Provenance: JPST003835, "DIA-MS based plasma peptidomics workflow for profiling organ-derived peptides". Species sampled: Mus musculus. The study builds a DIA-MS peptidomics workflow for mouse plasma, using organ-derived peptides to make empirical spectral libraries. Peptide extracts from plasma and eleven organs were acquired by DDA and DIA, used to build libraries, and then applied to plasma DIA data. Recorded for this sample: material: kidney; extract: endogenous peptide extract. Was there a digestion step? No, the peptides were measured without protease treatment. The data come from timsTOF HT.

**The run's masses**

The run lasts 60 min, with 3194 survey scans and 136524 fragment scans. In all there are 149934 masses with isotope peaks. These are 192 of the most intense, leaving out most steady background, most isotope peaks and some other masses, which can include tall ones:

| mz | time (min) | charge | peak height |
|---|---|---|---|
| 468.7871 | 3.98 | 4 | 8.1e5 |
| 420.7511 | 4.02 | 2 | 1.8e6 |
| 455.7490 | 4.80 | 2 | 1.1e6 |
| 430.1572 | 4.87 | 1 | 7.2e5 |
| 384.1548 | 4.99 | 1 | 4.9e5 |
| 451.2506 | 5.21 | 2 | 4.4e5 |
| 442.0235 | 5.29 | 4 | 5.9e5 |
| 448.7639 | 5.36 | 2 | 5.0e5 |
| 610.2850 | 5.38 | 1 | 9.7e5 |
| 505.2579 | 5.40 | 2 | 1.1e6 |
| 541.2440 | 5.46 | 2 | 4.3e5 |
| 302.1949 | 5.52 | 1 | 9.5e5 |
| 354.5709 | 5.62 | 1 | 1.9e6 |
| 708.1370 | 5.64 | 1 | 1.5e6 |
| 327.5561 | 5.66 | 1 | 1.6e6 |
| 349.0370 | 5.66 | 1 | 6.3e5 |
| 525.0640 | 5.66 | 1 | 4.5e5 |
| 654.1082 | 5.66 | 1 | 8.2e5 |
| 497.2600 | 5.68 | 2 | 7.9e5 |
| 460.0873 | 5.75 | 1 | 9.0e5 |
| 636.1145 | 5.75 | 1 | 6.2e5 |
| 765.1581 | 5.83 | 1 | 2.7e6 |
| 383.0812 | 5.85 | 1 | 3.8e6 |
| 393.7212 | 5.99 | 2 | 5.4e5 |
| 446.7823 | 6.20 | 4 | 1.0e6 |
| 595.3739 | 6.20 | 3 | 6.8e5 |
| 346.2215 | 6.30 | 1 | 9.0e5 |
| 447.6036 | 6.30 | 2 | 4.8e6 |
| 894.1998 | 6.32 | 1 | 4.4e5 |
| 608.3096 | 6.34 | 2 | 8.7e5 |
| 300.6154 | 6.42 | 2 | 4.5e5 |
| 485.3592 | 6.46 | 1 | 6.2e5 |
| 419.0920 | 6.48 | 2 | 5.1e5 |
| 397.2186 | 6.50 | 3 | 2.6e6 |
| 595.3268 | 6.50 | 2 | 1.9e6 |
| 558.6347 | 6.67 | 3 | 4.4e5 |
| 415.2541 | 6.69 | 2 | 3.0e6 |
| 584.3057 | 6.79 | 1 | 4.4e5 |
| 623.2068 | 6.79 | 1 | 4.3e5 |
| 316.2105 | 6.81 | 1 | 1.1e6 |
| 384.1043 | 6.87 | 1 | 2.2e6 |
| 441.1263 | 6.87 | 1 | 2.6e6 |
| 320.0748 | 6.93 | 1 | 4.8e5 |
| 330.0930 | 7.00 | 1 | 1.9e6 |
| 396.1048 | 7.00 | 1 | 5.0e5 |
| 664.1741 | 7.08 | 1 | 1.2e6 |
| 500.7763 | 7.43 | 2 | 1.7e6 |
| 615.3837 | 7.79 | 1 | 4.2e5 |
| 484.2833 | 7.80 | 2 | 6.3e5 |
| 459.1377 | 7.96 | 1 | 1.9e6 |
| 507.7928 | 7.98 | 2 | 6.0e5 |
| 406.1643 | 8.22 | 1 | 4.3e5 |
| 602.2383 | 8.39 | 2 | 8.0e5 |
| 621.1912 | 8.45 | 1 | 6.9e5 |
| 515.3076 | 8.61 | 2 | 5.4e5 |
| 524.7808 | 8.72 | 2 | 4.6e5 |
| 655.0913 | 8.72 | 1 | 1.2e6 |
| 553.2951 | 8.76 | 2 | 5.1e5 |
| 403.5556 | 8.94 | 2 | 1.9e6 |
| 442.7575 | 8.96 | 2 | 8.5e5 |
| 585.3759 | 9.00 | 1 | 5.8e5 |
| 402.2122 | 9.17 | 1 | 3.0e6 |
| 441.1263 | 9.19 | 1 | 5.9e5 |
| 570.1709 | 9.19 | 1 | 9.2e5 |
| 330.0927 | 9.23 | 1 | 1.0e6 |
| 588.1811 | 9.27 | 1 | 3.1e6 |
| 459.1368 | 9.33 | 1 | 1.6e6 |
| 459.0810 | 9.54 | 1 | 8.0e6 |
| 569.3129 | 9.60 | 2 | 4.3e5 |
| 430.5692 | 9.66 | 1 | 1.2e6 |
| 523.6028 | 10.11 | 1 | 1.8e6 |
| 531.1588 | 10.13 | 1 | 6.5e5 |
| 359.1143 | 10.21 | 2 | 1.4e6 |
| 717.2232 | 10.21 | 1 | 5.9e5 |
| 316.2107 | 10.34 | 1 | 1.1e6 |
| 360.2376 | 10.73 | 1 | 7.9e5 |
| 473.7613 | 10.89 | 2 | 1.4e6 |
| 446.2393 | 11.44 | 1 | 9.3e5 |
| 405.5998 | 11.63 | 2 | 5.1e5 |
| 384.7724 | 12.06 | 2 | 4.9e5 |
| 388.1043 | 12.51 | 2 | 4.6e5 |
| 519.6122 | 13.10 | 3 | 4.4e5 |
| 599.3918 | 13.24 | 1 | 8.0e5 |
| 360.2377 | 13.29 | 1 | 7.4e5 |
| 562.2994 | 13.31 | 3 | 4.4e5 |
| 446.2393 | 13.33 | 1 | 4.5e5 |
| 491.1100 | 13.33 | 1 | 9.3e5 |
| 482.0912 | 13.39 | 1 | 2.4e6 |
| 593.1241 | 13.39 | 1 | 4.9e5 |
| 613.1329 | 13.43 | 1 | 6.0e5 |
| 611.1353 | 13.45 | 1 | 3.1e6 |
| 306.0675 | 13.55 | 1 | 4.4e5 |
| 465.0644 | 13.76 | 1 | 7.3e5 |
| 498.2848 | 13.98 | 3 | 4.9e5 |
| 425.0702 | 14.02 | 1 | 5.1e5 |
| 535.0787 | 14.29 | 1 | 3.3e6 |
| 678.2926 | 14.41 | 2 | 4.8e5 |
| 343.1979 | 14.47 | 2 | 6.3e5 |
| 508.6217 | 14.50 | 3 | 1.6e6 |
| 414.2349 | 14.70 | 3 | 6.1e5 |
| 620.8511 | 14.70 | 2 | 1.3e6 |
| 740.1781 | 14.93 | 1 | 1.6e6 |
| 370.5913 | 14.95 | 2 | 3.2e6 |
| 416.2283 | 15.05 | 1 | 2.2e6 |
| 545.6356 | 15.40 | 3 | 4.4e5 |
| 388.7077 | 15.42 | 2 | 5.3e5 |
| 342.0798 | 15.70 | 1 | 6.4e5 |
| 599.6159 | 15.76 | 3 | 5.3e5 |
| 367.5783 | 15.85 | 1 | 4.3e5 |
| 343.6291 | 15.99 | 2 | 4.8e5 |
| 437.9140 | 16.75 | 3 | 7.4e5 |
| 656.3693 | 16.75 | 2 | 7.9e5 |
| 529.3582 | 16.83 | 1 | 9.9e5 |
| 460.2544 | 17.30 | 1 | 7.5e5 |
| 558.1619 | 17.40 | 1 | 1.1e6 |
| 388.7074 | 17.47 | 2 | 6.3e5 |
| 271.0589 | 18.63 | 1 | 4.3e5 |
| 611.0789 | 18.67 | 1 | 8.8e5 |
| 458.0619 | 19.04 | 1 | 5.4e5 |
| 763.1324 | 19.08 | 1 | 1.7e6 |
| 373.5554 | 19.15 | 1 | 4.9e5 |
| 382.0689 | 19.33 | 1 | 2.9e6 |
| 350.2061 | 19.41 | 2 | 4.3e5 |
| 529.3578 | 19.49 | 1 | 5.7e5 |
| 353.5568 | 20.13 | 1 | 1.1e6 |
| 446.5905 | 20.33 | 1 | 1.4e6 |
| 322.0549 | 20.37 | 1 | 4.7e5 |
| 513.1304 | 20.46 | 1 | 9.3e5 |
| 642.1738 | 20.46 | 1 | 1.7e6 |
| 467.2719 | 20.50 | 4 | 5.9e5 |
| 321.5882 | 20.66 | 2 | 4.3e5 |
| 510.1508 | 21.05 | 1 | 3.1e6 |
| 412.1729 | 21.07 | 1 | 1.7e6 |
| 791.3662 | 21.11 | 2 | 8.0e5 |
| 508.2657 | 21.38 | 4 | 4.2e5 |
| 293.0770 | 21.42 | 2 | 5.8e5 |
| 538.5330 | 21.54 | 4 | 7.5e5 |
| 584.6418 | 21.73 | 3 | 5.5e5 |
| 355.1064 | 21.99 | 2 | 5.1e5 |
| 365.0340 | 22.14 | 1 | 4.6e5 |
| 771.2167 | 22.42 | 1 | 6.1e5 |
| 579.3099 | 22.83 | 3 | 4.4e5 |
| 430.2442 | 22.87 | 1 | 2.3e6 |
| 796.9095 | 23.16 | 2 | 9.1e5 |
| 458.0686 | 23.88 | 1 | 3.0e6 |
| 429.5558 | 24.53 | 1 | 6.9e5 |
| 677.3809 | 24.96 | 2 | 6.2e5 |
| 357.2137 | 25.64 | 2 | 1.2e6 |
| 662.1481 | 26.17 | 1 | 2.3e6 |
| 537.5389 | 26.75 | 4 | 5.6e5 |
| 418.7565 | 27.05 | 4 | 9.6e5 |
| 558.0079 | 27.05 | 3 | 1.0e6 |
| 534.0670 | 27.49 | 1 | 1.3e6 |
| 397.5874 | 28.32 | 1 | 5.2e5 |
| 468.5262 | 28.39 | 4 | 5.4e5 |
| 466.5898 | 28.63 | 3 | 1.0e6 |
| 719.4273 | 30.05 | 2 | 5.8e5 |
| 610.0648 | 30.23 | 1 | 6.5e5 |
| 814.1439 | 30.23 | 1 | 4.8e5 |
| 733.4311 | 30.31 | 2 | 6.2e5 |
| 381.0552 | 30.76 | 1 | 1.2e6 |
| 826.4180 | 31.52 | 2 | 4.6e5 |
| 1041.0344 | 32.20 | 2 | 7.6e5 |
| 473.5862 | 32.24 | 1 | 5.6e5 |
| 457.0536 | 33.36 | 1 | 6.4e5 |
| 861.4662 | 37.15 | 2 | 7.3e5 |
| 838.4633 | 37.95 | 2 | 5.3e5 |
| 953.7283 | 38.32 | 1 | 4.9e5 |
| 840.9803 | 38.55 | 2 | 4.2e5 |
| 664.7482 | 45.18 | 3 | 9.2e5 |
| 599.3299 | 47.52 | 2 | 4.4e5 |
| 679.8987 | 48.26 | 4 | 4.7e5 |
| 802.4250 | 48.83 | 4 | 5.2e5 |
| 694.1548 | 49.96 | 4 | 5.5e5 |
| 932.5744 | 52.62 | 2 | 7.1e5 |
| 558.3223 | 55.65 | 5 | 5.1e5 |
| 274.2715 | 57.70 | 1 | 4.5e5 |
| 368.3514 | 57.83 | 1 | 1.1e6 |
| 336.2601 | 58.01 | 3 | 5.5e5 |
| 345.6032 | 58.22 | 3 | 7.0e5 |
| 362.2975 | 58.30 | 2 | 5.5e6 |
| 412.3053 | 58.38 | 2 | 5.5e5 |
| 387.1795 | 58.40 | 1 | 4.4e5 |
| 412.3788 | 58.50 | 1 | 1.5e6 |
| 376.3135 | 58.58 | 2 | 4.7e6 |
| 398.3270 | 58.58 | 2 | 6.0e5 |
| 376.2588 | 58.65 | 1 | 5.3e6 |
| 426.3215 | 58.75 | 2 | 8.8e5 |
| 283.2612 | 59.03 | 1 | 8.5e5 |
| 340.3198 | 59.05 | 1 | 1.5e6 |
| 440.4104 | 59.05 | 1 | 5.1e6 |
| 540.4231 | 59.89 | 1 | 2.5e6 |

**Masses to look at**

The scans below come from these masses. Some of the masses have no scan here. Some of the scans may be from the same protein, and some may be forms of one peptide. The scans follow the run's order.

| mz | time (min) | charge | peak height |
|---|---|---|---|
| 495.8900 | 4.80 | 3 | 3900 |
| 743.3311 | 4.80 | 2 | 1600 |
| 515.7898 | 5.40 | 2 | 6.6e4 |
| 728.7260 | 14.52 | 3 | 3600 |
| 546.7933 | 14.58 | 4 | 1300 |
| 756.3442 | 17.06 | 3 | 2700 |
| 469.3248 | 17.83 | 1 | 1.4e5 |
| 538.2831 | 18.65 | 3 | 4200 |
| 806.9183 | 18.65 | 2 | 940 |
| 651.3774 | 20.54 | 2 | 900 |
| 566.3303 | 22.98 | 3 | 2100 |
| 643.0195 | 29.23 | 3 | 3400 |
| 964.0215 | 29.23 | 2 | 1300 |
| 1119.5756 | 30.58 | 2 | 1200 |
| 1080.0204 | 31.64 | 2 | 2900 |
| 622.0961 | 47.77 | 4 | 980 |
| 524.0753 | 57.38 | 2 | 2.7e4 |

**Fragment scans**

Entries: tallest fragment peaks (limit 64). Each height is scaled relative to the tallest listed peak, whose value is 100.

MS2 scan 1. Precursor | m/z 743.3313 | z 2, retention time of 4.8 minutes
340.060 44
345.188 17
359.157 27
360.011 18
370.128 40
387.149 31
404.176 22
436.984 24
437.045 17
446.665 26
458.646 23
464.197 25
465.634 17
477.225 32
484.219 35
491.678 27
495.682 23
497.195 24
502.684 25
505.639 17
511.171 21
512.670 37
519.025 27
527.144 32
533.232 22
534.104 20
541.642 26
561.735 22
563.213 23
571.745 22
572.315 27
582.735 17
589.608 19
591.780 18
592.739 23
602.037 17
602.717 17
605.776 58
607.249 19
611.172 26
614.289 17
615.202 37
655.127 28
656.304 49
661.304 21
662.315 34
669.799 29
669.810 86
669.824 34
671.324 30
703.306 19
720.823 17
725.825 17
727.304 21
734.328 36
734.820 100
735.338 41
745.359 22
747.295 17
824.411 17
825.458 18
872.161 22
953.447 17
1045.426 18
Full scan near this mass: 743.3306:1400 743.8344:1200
Best match: SRTPSASHEEQQE - 0.99
From: Small glutamine-rich tetratricopeptide repeat-containing protein alpha (Sgta, Q8BJU0)
Interpreted peaks: 345.188 [b3], 387.149 [y3-NH3], 404.176 [y3], 477.225 [b9++], 533.232 [b10-NH3++], 605.776 [b11++], 661.304 [b12-NH3++], 669.810 [b12++], 734.328 [precursor-H2O++], 734.820 [precursor-NH3++], 824.411 [b8], 953.447 [b9]

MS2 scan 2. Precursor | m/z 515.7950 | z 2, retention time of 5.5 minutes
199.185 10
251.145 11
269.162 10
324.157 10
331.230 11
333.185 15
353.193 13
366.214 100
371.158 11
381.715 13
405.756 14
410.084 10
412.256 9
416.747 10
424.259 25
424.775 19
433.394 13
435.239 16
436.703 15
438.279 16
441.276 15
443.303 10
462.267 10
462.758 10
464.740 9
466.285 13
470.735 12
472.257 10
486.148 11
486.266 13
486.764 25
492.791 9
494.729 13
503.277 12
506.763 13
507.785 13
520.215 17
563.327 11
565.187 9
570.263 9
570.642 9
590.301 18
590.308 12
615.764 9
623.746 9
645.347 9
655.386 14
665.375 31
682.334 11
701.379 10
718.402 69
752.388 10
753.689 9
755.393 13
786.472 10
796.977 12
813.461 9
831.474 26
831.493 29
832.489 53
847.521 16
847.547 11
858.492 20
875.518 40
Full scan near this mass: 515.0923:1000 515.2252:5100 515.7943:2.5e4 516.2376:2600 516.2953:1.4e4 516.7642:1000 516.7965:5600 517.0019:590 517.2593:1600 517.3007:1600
Best match: AQLKSHPIH - 0.99
From: Pantetheinase (Vnn1, Q9Z0K8)
Interpreted peaks: 269.162 [y2], 333.185 [b6++], 353.193 [KSH internal], 366.214 [y3], 381.715 [b7++], 424.259 [b4-NH3], 435.239 [SHPI internal], 441.276 [b4], 503.277 [y4], 590.301 [y5], 665.375 [b6], 701.379 [y6-NH3], 718.402 [y6], 813.461 [y7-H2O], 831.493 [y7], 847.521 [a8], 858.492 [b8-NH3], 875.518 [b8]

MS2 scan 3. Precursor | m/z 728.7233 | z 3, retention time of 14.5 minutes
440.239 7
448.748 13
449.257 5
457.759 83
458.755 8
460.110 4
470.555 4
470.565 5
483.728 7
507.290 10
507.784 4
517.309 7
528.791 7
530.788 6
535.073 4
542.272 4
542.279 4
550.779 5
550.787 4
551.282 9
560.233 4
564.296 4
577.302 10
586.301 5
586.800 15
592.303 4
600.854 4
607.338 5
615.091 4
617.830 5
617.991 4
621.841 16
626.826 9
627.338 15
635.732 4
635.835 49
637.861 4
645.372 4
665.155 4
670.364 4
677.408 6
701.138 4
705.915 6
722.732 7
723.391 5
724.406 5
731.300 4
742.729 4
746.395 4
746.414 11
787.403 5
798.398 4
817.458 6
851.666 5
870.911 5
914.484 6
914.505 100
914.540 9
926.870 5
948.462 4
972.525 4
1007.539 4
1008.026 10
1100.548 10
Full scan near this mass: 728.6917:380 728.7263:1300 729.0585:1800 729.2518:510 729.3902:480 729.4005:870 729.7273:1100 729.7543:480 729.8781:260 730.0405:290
Best match: AVADKVKEDSQVPATQTLQR - 0.90
From: A-kinase anchor protein 12 (Akap12, Q9WTQ5)
Interpreted peaks: 448.748 [y8-H2O++], 457.759 [y8++], 507.290 [y9++], 517.309 [y4], 577.302 [b11-H2O++], 586.301 [b11++], 626.826 [b12-H2O++], 635.835 [b12++], 645.372 [y5], 746.414 [y6], 817.458 [y7], 914.505 [y8], 1007.539 [y18++]

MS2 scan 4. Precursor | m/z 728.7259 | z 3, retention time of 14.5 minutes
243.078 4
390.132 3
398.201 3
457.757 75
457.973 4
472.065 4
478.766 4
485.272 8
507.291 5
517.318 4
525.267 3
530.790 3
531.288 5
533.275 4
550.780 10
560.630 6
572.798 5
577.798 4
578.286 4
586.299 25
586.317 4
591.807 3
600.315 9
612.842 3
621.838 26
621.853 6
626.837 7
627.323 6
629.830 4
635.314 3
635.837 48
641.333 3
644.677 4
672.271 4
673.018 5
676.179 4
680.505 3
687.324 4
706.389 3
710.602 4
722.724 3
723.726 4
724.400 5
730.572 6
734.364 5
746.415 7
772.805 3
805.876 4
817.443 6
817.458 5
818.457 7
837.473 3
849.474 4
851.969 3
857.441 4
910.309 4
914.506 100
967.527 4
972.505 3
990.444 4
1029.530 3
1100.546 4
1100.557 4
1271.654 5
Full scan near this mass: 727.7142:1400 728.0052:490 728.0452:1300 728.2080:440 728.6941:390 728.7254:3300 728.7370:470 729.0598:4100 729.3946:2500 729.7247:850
Same precursor as scan 3 and at about the same time. Shared peaks include scan 3's b11++, b12++, y6, y7, y8, y8++ and y9++.
Best match: AVADKVKEDSQVPATQTLQR - 0.90
From: A-kinase anchor protein 12 (Akap12, Q9WTQ5)
Interpreted peaks: 398.201 [PATQ internal], 457.757 [y8++], 485.272 [b5], 507.291 [y9++], 586.299 [b11++], 626.837 [b12-H2O++], 627.323 [b12-NH3++], 635.837 [b12++], 722.724 [precursor-H2O+++], 746.415 [y6], 817.458 [y7], 914.506 [y8]

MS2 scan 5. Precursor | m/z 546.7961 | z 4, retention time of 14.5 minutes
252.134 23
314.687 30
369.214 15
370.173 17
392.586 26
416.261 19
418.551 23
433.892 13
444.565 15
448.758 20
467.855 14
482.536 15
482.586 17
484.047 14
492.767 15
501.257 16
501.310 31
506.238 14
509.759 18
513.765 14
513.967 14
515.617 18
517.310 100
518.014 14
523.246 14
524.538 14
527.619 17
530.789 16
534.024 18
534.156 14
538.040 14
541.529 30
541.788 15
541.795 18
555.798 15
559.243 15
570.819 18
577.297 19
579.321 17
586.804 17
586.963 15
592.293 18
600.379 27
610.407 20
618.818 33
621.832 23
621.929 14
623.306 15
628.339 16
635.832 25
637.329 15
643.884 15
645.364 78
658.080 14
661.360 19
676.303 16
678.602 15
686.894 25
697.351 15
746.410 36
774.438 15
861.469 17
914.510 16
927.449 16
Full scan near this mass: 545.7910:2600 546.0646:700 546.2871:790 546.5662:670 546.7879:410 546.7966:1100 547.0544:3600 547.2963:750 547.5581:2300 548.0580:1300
The same neutral mass as scan 4, at another charge and at about the same time. Shared peaks include that scan's b12++, y6 and y8.
Best match: AVADKVKEDSQVPATQTLQR - 0.90
From: A-kinase anchor protein 12 (Akap12, Q9WTQ5)
Interpreted peaks: 369.214 [VPAT internal], 416.261 [y3], 448.758 [y8-H2O++], 513.765 [b10-NH3++], 517.310 [y4], 577.297 [b11-H2O++], 628.339 [y5-NH3], 635.832 [b12++], 645.364 [y5], 746.410 [y6], 914.510 [y8]

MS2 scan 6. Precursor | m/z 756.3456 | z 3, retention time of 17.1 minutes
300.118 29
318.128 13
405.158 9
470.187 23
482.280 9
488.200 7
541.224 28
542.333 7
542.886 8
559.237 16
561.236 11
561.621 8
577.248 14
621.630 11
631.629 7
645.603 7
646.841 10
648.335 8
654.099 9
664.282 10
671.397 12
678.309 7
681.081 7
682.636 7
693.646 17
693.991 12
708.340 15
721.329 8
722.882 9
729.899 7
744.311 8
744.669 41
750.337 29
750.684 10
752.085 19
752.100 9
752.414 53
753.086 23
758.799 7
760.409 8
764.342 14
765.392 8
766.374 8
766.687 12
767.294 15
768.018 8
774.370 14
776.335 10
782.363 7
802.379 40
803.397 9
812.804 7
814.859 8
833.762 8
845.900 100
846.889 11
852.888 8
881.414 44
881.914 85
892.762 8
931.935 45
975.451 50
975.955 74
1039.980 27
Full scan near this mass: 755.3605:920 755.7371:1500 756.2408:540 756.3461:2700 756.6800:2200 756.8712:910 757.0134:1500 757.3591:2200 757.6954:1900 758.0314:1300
Best match: STESTASGMQDEVRAVGEEQR - 0.90
From: A-kinase anchor protein 12 (Akap12, Q9WTQ5)
Interpreted peaks: 300.118 [b3-H2O], 318.128 [b3], 405.158 [b4], 488.200 [b5-H2O], 559.237 [b6-H2O], 577.248 [b6], 664.282 [b7], 708.340 [y12++], 750.337 [precursor-H2O+++], 750.684 [precursor-NH3+++], 802.379 [y14++], 845.900 [y15++], 881.414 [y16++], 881.914 [y16++ isotope], 931.935 [y17++], 975.451 [y18++], 975.955 [y18++ isotope], 1039.980 [y19++]

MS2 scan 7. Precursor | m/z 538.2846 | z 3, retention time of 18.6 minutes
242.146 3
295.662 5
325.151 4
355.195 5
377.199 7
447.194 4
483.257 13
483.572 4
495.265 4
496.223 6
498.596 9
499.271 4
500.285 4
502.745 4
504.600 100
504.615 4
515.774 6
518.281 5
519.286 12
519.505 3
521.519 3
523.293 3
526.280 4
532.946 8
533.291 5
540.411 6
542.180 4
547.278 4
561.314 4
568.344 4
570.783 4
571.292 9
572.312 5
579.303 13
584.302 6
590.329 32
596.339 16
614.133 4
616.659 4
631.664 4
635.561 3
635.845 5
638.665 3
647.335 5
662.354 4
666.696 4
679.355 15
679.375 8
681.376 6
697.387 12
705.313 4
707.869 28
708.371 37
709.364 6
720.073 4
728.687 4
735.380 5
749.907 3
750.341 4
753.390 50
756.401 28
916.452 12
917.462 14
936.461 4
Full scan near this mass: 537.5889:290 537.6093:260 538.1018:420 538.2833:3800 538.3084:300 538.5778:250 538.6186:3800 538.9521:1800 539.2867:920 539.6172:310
Best match: TPGSIQLYYAKRES - 0.99
From: Growth hormone receptor (Ghr, P16882)
Interpreted peaks: 295.662 [y5++], 325.151 [b4-H2O], 355.195 [PGSI internal], 377.199 [y6++], 483.257 [PGSIQ internal], 504.600 [y13+++], 519.286 [y4], 570.783 [y9-NH3++], 572.312 [y5-H2O], 579.303 [y9++], 584.302 [b6], 590.329 [y5], 596.339 [PGSIQL internal], 635.845 [y10++], 679.355 [y11++], 679.375 [b7-H2O], 681.376 [b12-NH3++], 697.387 [b7], 707.869 [y12++], 708.371 [y12++ isotope], 735.380 [y6-H2O], 753.390 [y6], 756.401 [y13++], 916.452 [y7], 917.462 [y7 isotope]

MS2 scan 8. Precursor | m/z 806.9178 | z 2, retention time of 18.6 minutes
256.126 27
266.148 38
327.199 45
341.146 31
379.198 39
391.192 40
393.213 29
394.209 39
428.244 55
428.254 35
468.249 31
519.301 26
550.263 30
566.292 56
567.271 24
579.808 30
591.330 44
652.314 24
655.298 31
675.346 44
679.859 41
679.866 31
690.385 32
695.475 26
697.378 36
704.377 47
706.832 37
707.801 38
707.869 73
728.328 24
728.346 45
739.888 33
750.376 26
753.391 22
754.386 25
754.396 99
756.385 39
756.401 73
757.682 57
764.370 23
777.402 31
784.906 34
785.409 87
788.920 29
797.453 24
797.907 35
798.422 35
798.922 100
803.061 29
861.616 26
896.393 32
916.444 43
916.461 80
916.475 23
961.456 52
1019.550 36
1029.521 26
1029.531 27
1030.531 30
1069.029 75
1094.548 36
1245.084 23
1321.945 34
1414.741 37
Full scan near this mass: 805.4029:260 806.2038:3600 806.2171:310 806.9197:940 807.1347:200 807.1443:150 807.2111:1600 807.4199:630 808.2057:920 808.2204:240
Same neutral mass as scan 7, in a different charge state and at about the same time. Shared peaks include scan 7's b7, y6, y7, y12++ and y13++.
Best match: TPGSIQLYYAKRES - 0.99
From: Growth hormone receptor (Ghr, P16882)
Interpreted peaks: 256.126 [b3], 391.192 [y3], 519.301 [YAKR internal], 566.292 [b6-H2O], 567.271 [b6-NH3], 697.378 [b7], 707.869 [y12++], 753.391 [y6], 754.396 [b13++], 756.401 [y13++], 797.907 [precursor-H2O++], 798.422 [precursor-NH3++], 916.444 [y7], 1029.531 [y8], 1030.531 [y8 isotope], 1094.548 [b10], 1414.741 [y12]

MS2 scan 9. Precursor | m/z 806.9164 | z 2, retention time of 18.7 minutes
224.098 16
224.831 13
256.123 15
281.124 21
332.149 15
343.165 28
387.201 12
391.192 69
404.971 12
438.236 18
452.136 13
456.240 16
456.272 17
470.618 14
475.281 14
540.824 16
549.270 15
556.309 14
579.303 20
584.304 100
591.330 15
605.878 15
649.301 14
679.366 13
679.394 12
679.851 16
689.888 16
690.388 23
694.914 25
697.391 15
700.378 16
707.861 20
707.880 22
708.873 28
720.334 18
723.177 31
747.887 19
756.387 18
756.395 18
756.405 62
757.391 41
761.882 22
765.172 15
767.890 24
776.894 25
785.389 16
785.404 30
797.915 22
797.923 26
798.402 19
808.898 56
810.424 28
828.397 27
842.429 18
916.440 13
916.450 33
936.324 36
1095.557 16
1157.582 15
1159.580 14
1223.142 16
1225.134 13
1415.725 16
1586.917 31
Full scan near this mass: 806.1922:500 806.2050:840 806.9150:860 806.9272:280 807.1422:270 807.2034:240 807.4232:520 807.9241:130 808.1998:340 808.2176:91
Same precursor as scan 8 and at about the same time. Shared peaks include scan 8's b7, y3, y7, y12++ and y13++.
Best match: TPGSIQLYYAKRES - 0.99
From: Growth hormone receptor (Ghr, P16882)
Interpreted peaks: 343.165 [b4], 391.192 [y3], 438.236 [b5-H2O], 456.240 [b5], 556.309 [a6], 579.303 [y9++], 584.304 [b6], 679.366 [y11++], 689.888 [b12++], 690.388 [b12++ isotope], 697.391 [b7], 707.861 [y12++], 747.887 [y13-NH3++], 756.395 [y13++], 797.915 [precursor-H2O++], 798.402 [precursor-NH3++], 842.429 [b8-H2O], 916.450 [y7], 1157.582 [y9]

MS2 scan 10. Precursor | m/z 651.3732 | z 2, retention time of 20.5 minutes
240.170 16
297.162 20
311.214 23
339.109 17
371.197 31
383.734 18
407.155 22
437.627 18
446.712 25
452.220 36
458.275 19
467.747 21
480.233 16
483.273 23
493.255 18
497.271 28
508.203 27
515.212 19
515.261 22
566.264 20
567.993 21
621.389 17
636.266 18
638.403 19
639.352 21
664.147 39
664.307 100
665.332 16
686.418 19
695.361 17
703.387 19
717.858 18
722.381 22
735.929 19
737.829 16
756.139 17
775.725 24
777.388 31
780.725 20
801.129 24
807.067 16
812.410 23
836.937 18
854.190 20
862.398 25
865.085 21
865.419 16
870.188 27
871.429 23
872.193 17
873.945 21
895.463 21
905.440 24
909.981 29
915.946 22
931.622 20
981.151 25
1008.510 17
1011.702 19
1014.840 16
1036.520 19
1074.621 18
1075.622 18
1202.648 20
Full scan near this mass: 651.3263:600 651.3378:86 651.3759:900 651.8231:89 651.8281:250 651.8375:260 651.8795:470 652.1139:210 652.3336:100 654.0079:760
Best match: VQSTVTVNGVKVA - 0.60
From: Transmembrane protein 176B (Tmem176b, Q9R1Q6), if the peptide is right
Interpreted peaks: 497.271 [b5-H2O], 686.418 [y7], 812.410 [b8-NH3], 1074.621 [y11], 1075.622 [y11 isotope]

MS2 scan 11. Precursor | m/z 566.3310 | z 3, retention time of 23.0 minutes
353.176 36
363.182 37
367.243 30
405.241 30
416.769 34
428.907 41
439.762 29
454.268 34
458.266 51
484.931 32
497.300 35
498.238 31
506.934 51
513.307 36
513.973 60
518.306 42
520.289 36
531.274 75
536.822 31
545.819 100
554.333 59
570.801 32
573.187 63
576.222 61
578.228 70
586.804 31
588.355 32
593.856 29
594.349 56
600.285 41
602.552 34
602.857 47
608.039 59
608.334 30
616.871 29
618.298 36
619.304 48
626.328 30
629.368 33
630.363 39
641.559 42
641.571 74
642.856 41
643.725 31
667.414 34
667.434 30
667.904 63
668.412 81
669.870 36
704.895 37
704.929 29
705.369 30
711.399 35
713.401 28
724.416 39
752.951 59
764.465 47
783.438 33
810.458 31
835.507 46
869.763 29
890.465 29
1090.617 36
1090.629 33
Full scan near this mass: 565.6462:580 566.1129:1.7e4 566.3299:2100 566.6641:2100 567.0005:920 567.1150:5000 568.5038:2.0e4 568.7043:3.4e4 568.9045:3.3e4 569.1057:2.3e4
Best match: GHPAPASPAKEKIPAIL - 0.90
From: Transmembrane protein 176B (Tmem176b, Q9R1Q6)
Interpreted peaks: 363.182 [b4], 531.274 [b6], 600.285 [b7-H2O], 618.298 [b7], 642.856 [b13++], 667.904 [y13++], 783.438 [b16++]

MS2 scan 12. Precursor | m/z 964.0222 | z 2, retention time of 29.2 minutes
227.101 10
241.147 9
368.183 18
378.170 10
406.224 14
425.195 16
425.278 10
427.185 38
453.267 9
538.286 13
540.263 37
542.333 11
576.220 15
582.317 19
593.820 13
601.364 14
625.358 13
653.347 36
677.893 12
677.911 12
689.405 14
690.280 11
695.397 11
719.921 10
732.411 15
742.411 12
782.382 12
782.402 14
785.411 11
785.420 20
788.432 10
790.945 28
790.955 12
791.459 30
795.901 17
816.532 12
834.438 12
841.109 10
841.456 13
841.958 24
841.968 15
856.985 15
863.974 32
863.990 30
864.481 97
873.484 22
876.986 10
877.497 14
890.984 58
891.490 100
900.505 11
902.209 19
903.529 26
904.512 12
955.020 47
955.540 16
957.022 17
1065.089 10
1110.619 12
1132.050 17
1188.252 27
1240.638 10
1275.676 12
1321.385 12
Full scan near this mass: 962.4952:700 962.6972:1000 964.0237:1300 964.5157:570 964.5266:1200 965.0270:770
Best match: AEPEILELESKSNKIVQ - 0.99
From: A-kinase anchor protein 12 (Akap12, Q9WTQ5)
Interpreted peaks: 427.185 [b4], 540.263 [b5], 582.317 [PEILE internal], 601.364 [y5], 625.358 [a6], 653.347 [b6], 695.397 [PEILEL internal], 742.411 [y13-NH3++], 782.402 [b7], 841.456 [b15++], 841.958 [b15++ isotope], 863.990 [y15++], 890.984 [b16++], 891.490 [b16++ isotope], 903.529 [y8], 955.020 [precursor-H2O++]

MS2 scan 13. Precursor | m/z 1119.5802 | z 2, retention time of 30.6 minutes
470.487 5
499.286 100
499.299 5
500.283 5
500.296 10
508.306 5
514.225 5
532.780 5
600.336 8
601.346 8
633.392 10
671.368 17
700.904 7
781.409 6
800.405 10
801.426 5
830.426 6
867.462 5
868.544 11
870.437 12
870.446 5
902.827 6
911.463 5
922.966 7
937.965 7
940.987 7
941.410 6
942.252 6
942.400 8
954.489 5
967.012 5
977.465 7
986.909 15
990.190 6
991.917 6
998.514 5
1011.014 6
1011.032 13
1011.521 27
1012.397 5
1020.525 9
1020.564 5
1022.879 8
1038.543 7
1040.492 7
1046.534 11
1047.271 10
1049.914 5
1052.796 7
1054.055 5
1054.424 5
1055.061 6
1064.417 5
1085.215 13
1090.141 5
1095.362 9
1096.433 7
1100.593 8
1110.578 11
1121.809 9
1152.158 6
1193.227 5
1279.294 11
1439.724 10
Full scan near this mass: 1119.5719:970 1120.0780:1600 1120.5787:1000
Best match: TPPVGEVTEKDITAEATPALAQ - 0.90
From: A-kinase anchor protein 12 (Akap12, Q9WTQ5)
Interpreted peaks: 499.286 [y5], 600.336 [y6], 671.368 [y7], 781.409 [b8], 800.405 [y8], 870.437 [b17++], 954.489 [b19++], 1011.032 [b20++], 1011.521 [y20-H2O++], 1020.525 [y20++], 1038.543 [b10], 1046.534 [b21++], 1110.578 [precursor-H2O++], 1439.724 [y14-H2O]

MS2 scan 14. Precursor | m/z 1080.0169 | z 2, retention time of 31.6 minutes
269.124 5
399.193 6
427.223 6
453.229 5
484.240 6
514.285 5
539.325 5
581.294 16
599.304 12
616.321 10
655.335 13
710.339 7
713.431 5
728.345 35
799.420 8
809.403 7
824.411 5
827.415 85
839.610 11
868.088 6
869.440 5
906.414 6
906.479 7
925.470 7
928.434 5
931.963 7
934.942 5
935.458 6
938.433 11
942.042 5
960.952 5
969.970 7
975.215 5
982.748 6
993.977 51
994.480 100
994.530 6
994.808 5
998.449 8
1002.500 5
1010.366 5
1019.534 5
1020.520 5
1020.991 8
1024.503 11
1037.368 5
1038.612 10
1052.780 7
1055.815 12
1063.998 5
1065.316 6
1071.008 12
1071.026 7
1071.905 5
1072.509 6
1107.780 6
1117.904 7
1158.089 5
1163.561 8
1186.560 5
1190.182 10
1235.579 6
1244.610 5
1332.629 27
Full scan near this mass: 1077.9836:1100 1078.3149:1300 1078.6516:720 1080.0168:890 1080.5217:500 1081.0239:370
Best match: ATPESLEVPEVTEDVDRATT - 0.90
From: A-kinase anchor protein 12 (Akap12, Q9WTQ5)
Interpreted peaks: 399.193 [b4], 427.223 [PESL internal], 581.294 [b6-H2O], 599.304 [b6], 655.335 [PESLEV internal], 710.339 [b7-H2O], 728.345 [b7], 799.420 [a8], 809.403 [b8-H2O], 827.415 [b8], 906.414 [y8], 960.952 [b18-H2O++], 969.970 [b18++], 993.977 [y18++], 994.480 [y18++ isotope], 1071.008 [precursor-H2O++], 1235.579 [y11], 1332.629 [y12]

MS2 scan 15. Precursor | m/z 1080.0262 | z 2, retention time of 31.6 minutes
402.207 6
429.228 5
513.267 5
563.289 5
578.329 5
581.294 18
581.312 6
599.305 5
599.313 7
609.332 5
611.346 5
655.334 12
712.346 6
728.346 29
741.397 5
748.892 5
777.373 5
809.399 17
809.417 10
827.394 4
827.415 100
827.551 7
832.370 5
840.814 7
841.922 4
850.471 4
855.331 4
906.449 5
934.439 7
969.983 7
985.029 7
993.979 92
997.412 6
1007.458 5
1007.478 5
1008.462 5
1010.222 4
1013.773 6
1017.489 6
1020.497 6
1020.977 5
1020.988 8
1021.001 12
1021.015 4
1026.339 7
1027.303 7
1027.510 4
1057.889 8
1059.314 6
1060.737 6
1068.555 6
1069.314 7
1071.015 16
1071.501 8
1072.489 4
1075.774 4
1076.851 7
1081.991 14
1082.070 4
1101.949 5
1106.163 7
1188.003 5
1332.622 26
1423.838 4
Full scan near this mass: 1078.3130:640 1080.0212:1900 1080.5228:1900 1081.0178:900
Same precursor as scan 14 and at about the same time. The peaks in common include scan 14's b6, b7, b8, b18++, y12 and y18++.
Best match: ATPESLEVPEVTEDVDRATT - 0.99
From: A-kinase anchor protein 12 (Akap12, Q9WTQ5)
Interpreted peaks: 563.289 [y5], 581.294 [b6-H2O], 599.305 [b6], 655.334 [PESLEV internal], 728.346 [b7], 777.373 [y7], 809.399 [b8-H2O], 827.415 [b8], 906.449 [b9-H2O], 934.439 [b17++], 969.983 [b18++], 993.979 [y18++], 1007.458 [y9], 1008.462 [y9 isotope], 1020.497 [b19++], 1021.001 [b19++ isotope], 1071.015 [precursor-H2O++], 1071.501 [precursor-NH3++], 1332.622 [y12]

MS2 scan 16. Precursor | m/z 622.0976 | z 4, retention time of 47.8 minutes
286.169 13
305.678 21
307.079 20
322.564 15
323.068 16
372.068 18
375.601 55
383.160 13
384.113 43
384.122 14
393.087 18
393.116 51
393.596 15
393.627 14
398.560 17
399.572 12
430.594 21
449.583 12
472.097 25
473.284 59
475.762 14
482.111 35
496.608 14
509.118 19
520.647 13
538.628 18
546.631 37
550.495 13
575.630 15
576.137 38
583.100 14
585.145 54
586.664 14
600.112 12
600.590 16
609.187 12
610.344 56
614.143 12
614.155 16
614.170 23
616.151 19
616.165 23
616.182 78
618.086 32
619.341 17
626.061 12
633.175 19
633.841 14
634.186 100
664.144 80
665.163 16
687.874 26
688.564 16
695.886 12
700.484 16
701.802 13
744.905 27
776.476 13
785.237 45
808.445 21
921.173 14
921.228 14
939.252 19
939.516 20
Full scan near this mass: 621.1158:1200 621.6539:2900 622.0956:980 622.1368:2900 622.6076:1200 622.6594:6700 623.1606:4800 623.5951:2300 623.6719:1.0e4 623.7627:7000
Best match: [Acetyl]-MDNRKRLAYAIIQFLHGQLR - 0.90
From: Small glutamine-rich tetratricopeptide repeat-containing protein alpha (Sgta, Q8BJU0)
Interpreted peaks: 305.678 [y5++], 473.284 [y4], 496.608 [b12+++], 610.344 [y5], 687.874 [b11++], 808.445 [b13++]

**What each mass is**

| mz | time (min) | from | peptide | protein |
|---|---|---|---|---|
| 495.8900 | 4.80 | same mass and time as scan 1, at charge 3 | SRTPSASHEEQQE | Sgta |
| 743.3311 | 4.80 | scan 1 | SRTPSASHEEQQE | Sgta |
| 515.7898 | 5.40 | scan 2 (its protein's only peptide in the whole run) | AQLKSHPIH | Vnn1 (rests on one peptide) |
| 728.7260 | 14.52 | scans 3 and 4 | AVADKVKEDSQVPATQTLQR | Akap12 |
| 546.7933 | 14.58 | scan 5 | AVADKVKEDSQVPATQTLQR | Akap12 |
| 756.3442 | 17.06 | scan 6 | STESTASGMQDEVRAVGEEQR | Akap12 |
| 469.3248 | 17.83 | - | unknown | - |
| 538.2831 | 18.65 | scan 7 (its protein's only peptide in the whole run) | TPGSIQLYYAKRES | Ghr (rests on one peptide) |
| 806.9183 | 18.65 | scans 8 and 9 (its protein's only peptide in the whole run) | TPGSIQLYYAKRES | Ghr (rests on one peptide) |
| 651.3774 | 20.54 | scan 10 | VQSTVTVNGVKVA (uncertain) | Tmem176b, if the peptide is right |
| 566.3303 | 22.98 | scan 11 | GHPAPASPAKEKIPAIL | Tmem176b |
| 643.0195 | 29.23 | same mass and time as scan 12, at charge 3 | AEPEILELESKSNKIVQ | Akap12 |
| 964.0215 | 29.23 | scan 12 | AEPEILELESKSNKIVQ | Akap12 |
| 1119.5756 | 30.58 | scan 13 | TPPVGEVTEKDITAEATPALAQ | Akap12 |
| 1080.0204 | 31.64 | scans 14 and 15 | ATPESLEVPEVTEDVDRATT | Akap12 |
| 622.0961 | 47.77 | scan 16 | [Acetyl]-MDNRKRLAYAIIQFLHGQLR | Sgta |
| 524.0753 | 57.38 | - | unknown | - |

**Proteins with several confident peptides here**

- Scans 1 and 16: 2 peptides of Small glutamine-rich tetratricopeptide repeat-containing protein alpha (Sgta, Q8BJU0). These scans cover residues 1-20 and 303-315 of its 315 residues.
- Scans 3, 4, 5, 6, 12, 13, 14 and 15: 5 peptides of A-kinase anchor protein 12 (Akap12, Q9WTQ5). These scans cover residues 631-651, 910-931, 1024-1043, 1093-1112 and 1495-1511 of its 1684 residues.